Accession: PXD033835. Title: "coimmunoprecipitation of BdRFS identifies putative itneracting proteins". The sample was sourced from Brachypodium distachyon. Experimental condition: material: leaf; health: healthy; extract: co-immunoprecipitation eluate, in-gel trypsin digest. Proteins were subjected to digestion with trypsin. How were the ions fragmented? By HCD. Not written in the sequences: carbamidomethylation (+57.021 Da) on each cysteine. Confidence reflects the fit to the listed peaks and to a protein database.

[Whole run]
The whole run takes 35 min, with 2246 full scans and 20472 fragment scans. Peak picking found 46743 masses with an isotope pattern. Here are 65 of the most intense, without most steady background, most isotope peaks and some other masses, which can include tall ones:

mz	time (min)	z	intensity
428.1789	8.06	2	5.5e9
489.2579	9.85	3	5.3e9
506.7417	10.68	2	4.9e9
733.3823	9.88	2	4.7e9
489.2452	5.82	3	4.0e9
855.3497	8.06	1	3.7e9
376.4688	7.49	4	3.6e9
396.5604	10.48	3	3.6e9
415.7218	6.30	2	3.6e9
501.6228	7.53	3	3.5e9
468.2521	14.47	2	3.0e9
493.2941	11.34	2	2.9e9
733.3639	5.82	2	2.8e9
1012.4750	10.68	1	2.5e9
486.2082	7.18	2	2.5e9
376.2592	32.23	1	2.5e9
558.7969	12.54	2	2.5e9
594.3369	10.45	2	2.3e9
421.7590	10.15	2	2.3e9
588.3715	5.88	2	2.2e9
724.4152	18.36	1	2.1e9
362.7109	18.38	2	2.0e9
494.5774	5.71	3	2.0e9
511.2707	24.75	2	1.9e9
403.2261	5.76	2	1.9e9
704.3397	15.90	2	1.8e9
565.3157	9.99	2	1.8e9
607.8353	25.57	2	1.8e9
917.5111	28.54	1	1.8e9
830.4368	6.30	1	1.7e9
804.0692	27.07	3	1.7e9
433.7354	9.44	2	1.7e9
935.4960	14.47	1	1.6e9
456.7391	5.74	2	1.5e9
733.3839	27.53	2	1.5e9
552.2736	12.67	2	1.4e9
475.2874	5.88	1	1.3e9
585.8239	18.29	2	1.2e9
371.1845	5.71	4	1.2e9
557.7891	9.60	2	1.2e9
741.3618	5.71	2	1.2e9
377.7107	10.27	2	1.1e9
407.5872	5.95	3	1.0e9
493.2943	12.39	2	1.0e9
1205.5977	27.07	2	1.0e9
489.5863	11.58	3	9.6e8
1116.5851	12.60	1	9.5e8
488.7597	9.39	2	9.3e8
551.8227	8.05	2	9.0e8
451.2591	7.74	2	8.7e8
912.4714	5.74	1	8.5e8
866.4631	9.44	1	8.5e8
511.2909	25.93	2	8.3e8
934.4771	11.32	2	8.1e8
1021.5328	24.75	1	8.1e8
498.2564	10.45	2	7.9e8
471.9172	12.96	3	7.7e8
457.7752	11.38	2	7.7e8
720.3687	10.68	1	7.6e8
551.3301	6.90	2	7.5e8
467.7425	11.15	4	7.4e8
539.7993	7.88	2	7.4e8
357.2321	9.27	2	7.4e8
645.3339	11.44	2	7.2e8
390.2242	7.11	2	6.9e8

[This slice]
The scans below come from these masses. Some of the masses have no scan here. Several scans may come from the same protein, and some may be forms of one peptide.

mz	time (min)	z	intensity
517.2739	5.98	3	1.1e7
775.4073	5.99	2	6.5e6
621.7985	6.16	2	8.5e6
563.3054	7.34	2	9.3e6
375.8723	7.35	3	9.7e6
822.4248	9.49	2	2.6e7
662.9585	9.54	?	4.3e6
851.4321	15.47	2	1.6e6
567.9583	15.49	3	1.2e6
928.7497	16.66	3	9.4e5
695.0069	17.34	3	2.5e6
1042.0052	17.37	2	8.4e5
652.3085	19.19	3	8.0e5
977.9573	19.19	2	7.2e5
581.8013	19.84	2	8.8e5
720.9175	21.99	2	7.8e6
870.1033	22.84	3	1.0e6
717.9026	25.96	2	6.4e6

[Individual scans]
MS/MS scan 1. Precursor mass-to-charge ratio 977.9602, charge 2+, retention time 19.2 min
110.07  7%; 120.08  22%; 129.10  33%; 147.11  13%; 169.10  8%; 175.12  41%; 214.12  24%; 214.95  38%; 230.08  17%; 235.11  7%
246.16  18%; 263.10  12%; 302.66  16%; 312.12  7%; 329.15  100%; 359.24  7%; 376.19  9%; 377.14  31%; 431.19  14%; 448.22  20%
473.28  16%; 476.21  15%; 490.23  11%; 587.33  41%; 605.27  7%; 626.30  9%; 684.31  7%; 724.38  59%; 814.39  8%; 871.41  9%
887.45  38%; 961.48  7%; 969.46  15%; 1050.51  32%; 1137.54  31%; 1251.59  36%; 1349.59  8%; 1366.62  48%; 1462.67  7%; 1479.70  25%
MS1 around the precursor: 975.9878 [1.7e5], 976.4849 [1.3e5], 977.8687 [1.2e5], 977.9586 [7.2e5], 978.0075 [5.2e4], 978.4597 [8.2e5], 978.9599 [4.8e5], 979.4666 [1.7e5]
Call: VNDFLDNSYYHNNLAR
Probability: 99%
Interpreted peaks:
b3: 329.15
y6: 724.38
y11: 1366.62
y1: 175.12
y5: 587.33
y7: 887.45
y10: 1251.59
y8: 1050.51
internal-NDF: 377.14
y9: 1137.54
y12: 1479.70
b2: 214.12
imm F: 120.08
a4: 448.22
y2: 246.16
internal-ND: 230.08
y4: 473.28
b4: 476.21
internal-DF: 263.10
internal-NDFL: 490.23
internal-DFL: 376.19
y10++: 626.30
y14++: 871.41
y11-NH3: 1349.59
y12-NH3: 1462.67
imm H: 110.07
y3: 359.24
internal-DF-CO: 235.11
b3-NH3: 312.12

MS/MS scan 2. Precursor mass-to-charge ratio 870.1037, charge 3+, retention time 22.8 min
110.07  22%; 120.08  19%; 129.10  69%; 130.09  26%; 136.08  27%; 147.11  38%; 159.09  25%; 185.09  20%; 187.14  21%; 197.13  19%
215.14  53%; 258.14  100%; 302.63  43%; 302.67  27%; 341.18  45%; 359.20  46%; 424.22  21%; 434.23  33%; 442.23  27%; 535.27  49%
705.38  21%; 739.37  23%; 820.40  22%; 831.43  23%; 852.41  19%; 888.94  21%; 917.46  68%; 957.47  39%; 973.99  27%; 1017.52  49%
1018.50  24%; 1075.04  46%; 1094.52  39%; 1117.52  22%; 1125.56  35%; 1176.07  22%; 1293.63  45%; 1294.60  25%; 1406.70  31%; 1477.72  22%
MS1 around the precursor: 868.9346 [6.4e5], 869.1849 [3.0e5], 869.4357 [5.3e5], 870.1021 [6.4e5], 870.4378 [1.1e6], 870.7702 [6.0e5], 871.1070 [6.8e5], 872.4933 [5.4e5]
Call: SGLTTDSLGDALALAQHHDAVTGTEK
Probability: 99%
Interpreted peaks:
b3: 258.14
y1-H2O: 129.10
y18++: 917.46
internal-LT: 215.14
y20++: 1017.52
y5: 535.27
y21++: 1075.04
b4: 359.20
y12: 1293.63
b4-H2O: 341.18
y9: 957.47
y10: 1094.52
y1: 147.11
y22++: 1125.56
y4: 434.23
y13: 1406.70
y19++: 973.99
b5-H2O: 442.23
y1-NH3: 130.09
y14++: 739.37
y16++: 831.43
y14: 1477.72
imm H: 110.07
y23++: 1176.07
y8: 820.40
y7: 705.38
internal-LT-CO: 187.14
y17++: 888.94
internal-LT-H2O: 197.13

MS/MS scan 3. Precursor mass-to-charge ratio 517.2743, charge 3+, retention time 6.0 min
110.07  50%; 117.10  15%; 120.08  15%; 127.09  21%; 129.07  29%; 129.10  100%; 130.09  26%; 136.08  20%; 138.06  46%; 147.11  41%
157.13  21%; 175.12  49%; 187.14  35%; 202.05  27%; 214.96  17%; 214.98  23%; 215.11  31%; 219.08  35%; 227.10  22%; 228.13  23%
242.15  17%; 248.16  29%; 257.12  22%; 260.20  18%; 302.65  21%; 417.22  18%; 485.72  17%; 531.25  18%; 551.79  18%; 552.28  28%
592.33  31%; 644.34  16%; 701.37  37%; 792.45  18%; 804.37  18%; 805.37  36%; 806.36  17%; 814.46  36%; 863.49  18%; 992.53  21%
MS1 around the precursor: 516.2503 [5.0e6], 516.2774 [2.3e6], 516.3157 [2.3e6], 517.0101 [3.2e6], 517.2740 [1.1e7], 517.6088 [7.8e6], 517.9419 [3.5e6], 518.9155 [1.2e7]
Call: AGSTIQEASISKETK
Probability: 99%
Interpreted peaks:
y1-H2O: 129.10
y1: 147.11
y5: 592.33
b2: 129.07
y2: 248.16
y10-NH3++: 552.28
y1-NH3: 130.09
y9: 992.53
y10-H2O++: 551.79
y8: 863.49
y7: 792.45

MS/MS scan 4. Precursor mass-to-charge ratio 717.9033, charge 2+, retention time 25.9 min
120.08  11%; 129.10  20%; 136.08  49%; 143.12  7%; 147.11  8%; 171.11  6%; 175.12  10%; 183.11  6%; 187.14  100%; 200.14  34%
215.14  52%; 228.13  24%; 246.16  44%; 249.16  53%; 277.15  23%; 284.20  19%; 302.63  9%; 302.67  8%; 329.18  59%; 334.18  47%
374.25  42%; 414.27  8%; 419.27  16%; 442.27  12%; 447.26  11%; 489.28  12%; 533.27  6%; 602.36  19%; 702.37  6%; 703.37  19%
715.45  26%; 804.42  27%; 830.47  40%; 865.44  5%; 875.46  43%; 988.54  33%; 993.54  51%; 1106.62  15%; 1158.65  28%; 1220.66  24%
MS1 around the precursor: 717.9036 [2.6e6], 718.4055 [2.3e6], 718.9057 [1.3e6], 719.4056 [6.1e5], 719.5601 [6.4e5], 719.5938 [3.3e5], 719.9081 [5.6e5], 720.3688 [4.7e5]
Call: YIGLLATGLTADAR
Probability: 99%
Interpreted peaks:
a2: 249.16
imm Y: 136.08
b3: 334.18
y2: 246.16
y9: 875.46
y10: 988.54
y12: 1158.65
y8: 804.42
b2: 277.15
y7: 703.37
internal-IGL: 284.20
a4: 419.27
b4: 447.26
y1: 175.12
y5: 533.27
Probable co-eluting peptide: TLNLYDILDARK (2+), giving y1 147.11, b2 215.14, b3 329.18, y3 374.25, b4 442.27, y4 489.28, y5 602.36, y6 715.45, y7 830.47, y8 993.54, y9 1106.62, y10 1220.66

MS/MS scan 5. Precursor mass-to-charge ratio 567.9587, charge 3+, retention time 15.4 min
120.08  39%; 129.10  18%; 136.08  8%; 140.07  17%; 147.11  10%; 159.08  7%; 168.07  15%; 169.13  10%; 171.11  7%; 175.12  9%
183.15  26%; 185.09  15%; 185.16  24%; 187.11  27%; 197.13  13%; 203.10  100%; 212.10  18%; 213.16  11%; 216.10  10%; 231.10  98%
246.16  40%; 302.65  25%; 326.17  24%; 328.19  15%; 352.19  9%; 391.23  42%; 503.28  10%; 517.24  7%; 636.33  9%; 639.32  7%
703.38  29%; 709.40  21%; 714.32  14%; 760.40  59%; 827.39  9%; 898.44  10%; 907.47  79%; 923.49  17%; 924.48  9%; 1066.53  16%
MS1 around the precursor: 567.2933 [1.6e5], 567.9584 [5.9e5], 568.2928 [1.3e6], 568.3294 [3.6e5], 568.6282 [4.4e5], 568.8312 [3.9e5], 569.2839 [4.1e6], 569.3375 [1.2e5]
Call: VPLDPNPAALSHEDAR
Probability: 90%
Interpreted peaks:
y2: 246.16
y10: 1066.53
y6: 714.32
b2: 197.13
a2: 169.13
y8: 898.44
y1: 175.12
b6: 636.33
y7: 827.39
y12++: 639.32

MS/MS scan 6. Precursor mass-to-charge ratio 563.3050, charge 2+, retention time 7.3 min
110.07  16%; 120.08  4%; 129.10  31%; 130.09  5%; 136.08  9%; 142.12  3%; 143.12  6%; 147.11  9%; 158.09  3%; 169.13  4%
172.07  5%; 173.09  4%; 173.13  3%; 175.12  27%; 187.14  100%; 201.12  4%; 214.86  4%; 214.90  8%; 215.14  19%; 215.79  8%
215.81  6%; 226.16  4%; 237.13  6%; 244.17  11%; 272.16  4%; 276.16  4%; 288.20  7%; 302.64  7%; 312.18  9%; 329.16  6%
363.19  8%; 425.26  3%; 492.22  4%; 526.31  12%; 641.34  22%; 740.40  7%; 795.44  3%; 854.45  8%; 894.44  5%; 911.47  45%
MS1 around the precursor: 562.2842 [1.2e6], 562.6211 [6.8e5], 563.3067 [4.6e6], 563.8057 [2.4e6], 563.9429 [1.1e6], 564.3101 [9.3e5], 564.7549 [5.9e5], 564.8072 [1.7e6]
Call: TLGNVDTLHR
Probability: 99%
Interpreted peaks:
a2: 187.14
y8: 911.47
y1: 175.12
y5: 641.34
b2: 215.14
imm H: 110.07
y4: 526.31
a3: 244.17
y2: 312.18
y7: 854.45
y6: 740.40
internal-GN: 172.07
y8-NH3: 894.44
b3: 272.16
y1-NH3: 158.09
y3: 425.26

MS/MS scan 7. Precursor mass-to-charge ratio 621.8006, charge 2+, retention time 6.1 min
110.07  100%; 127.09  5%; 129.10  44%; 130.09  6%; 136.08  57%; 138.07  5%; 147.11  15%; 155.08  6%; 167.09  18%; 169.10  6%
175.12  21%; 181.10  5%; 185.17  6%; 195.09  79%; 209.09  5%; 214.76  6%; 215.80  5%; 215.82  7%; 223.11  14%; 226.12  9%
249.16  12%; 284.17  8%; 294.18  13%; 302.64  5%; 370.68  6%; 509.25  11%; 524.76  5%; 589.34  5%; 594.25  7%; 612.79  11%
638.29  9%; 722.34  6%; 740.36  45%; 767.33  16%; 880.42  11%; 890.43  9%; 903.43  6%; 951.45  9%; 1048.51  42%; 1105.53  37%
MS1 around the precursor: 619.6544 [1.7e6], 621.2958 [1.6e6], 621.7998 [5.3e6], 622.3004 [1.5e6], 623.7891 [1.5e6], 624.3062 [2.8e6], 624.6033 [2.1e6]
Call: HGPALEEYGGGR
Probability: 99%
Interpreted peaks:
imm H: 110.07
b2: 195.09
imm Y: 136.08
y10: 1048.51
y11: 1105.53
y1: 175.12
a2: 167.09
y7: 767.33
y8: 880.42
y5: 509.25
parent-H2O++: 612.79
y6: 638.29
y9: 951.45
internal-GPA: 226.12
internal-GP: 155.08
internal-PA: 169.10
y10++: 524.76
internal-GP-CO: 127.09

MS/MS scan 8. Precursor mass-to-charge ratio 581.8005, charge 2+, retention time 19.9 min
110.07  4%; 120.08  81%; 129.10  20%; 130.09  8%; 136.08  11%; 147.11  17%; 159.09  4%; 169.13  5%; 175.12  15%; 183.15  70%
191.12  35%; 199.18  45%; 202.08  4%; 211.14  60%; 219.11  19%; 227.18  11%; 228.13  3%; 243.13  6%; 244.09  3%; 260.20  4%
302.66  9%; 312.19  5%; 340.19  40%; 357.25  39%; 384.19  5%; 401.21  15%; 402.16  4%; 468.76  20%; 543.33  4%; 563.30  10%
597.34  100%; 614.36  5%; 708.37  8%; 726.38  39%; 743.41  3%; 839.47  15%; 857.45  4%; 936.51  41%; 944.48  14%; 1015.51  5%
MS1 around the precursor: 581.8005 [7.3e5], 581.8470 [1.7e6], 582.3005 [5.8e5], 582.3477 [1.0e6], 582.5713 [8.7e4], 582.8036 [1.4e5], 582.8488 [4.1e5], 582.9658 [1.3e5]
Call: FASNEAWPLK
Probability: 99%
Interpreted peaks:
y5-NH3: 597.34
imm F: 120.08
internal-PL-CO: 183.15
internal-PL: 211.14
y3: 357.25
y6-NH3: 726.38
a2: 191.12
y1-H2O: 129.10
b2: 219.11
y1: 147.11
y8: 944.48
y1-NH3: 130.09
y5: 614.36
internal-ASNE: 402.16
y4: 543.33
imm W: 159.09
y7: 857.45
y2: 260.20
internal-SN: 202.08
y6: 743.41
internal-NE: 244.09

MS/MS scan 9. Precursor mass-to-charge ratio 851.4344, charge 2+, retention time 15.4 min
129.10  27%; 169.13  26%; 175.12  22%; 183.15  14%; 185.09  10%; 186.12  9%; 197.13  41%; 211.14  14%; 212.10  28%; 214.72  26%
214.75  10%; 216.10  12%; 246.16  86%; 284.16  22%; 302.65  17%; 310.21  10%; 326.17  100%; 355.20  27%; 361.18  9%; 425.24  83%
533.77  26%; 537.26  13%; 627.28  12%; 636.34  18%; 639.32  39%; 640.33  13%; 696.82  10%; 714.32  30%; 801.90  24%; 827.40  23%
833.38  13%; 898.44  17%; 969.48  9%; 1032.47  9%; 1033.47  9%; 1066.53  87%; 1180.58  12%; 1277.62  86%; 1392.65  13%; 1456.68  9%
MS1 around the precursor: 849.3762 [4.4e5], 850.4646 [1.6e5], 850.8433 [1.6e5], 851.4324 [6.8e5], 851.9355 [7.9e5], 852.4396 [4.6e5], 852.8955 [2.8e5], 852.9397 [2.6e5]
The same neutral mass as scan 5, at another charge and at about the same time. Recurring here: scan 5's b6, y1, y2, y6, y7, y8, y10 and y12++.
Call: VPLDPNPAALSHEDAR
Probability: 99%
Interpreted peaks:
internal-PLD: 326.17
y10: 1066.53
y12: 1277.62
y2: 246.16
b4: 425.24
b2: 197.13
y12++: 639.32
y6: 714.32
internal-PN: 212.10
y10++: 533.77
a2: 169.13
y15++: 801.90
y7: 827.40
y1: 175.12
b6: 636.34
y8: 898.44
internal-PL-CO: 183.15
internal-PL: 211.14
y13: 1392.65
internal-PLDPN: 537.26
y5: 627.28
y11: 1180.58
b3: 310.21
y13++: 696.82
y3: 361.18
y9: 969.48

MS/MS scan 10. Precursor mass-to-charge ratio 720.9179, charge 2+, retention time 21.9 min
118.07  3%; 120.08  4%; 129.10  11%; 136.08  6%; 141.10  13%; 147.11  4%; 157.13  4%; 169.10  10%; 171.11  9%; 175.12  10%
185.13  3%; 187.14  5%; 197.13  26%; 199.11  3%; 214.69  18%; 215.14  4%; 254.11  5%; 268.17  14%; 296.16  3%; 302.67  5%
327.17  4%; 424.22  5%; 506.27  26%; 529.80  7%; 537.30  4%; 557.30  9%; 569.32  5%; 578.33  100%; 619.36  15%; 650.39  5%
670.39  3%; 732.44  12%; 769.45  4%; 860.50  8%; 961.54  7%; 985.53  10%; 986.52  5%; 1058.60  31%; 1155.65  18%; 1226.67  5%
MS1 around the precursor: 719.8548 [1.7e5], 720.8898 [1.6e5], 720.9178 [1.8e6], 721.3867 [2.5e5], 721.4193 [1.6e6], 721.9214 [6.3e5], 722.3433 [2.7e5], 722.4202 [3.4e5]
Call: LTAPPTQILPAYR
Probability: 99%
Interpreted peaks:
y10++: 578.33
y9: 1058.60
y4: 506.27
b2-H2O: 197.13
y10: 1155.65
y5: 619.36
b3-H2O: 268.17
internal-AP-CO: 141.10
y6: 732.44
internal-AP: 169.10
y1: 175.12
internal-PT-CO: 171.11
y7: 860.50
y9++: 529.80
y8: 961.54
imm Y: 136.08
internal-PPTQIL: 650.39
internal-PPTQ: 424.22
a2: 187.14
y10-H2O++: 569.32
internal-PPTQI: 537.30
b2: 215.14
internal-PTQ: 327.17
internal-PT: 199.11
internal-PPT: 296.16

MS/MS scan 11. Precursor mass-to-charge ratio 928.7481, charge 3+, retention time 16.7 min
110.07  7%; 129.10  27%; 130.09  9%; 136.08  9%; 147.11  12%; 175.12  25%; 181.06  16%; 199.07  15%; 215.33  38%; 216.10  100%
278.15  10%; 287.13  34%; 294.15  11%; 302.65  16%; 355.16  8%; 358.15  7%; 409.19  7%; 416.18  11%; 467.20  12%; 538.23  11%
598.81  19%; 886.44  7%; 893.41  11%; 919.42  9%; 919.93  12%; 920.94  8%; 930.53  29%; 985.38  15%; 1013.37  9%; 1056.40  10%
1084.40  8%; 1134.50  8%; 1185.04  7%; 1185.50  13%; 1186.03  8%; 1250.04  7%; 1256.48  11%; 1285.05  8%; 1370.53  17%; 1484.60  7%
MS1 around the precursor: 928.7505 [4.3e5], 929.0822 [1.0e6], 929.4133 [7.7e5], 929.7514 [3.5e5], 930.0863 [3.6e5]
Call: unknown

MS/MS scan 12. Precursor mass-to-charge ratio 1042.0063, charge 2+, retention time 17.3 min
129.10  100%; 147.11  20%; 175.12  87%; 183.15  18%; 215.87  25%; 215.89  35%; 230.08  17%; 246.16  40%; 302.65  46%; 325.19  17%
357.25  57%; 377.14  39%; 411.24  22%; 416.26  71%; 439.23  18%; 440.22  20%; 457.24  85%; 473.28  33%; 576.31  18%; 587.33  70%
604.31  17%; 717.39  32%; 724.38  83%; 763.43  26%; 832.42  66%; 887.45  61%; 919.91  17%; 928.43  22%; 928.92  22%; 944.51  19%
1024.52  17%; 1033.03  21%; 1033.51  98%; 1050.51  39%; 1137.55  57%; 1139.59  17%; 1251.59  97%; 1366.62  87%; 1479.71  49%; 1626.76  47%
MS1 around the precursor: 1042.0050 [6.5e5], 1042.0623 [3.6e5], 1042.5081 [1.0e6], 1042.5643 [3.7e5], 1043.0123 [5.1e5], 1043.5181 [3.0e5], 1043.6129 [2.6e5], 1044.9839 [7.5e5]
Relative to scan 1, the neutral mass is about 128.09 Da heavier. The peaks in common include scan 1's y5, y6, y7, y8, y9, y10, y11 and y12. Moved by the same mass: that scan's b3 to 457.24 (b4 here), b4 to 604.31 (b5 here).
Call: KVNDFLDNSYYHNNLAR
Probability: 99%
Interpreted peaks:
b9: 1033.51
y10: 1251.59
y1: 175.12
y11: 1366.62
b4: 457.24
y6: 724.38
y5: 587.33
b7: 832.42
y7: 887.45
y9: 1137.55
y12: 1479.71
y13: 1626.76
y2: 246.16
y8: 1050.51
internal-NDF: 377.14
y4: 473.28
b6: 717.39
y15++: 928.43
b4-NH3: 440.22
b4-H2O: 439.23
a5: 576.31
internal-ND: 230.08
b5: 604.31
y15-NH3++: 919.91
b3-NH3: 325.19

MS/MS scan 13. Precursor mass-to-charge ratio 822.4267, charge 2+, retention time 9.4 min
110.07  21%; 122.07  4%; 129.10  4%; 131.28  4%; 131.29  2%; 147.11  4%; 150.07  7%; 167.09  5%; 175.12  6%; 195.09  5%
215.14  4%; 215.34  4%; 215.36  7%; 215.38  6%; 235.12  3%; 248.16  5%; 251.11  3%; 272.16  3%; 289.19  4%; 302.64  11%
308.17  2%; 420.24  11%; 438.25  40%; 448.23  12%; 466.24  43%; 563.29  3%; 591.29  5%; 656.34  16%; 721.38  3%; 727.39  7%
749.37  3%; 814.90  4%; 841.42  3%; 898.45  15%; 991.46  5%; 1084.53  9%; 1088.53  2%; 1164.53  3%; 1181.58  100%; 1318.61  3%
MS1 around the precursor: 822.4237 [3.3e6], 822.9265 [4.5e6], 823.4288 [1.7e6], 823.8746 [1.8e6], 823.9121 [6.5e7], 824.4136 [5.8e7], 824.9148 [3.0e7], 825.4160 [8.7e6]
Call: not identified

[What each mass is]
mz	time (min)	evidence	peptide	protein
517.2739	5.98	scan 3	AGSTIQEASISKETK	Translation elongation factor P/YeiP central domain-containing protein (A0A2K2CQ92)
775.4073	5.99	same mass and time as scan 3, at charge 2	AGSTIQEASISKETK	Translation elongation factor P/YeiP central domain-containing protein (A0A2K2CQ92)
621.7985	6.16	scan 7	HGPALEEYGGGR	Cyclase family protein (I1HY29)
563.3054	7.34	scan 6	TLGNVDTLHR	4a-hydroxytetrahydrobiopterin dehydratase (A0A2K2DVU2)
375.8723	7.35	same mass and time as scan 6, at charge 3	TLGNVDTLHR	4a-hydroxytetrahydrobiopterin dehydratase (A0A2K2DVU2)
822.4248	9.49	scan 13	unknown	-
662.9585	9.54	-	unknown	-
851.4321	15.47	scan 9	VPLDPNPAALSHEDAR	4a-hydroxytetrahydrobiopterin dehydratase (A0A2K2DVU2)
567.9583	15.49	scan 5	VPLDPNPAALSHEDAR	4a-hydroxytetrahydrobiopterin dehydratase (A0A2K2DVU2)
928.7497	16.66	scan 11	unknown	-
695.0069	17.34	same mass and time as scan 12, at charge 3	KVNDFLDNSYYHNNLAR	Peroxidase (I1HMS9)
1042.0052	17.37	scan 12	KVNDFLDNSYYHNNLAR	Peroxidase (I1HMS9)
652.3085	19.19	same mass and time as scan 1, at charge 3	VNDFLDNSYYHNNLAR	Peroxidase (I1HMS9)
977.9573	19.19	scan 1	VNDFLDNSYYHNNLAR	Peroxidase (I1HMS9)
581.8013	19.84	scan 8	FASNEAWPLK	Alpha-mannosidase (A0A2K2CNF5)
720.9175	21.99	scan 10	LTAPPTQILPAYR	Peroxidase (I1HMS9)
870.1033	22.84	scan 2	SGLTTDSLGDALALAQHHDAVTGTEK	Alpha-mannosidase (A0A2K2CNF5)
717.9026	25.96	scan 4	YIGLLATGLTADAR	Proteasome subunit alpha type (I1H910)

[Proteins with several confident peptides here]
- Scans 1, 10 and 12: 3 peptides of Peroxidase (LOC100844881, I1HMS9). These scans cover residues 210-222 and 262-278 of its 342 residues.
- Scans 2 and 8: 2 peptides of Alpha-mannosidase (LOC100832076, A0A2K2CNF5). These scans cover residues 511-520 and 571-596 of its 1193 residues.
- Scans 5, 6 and 9: 2 peptides of 4a-hydroxytetrahydrobiopterin dehydratase (BRADI_1g78660v3, A0A2K2DVU2). These scans cover residues 86-95 and 109-124 of its 220 residues.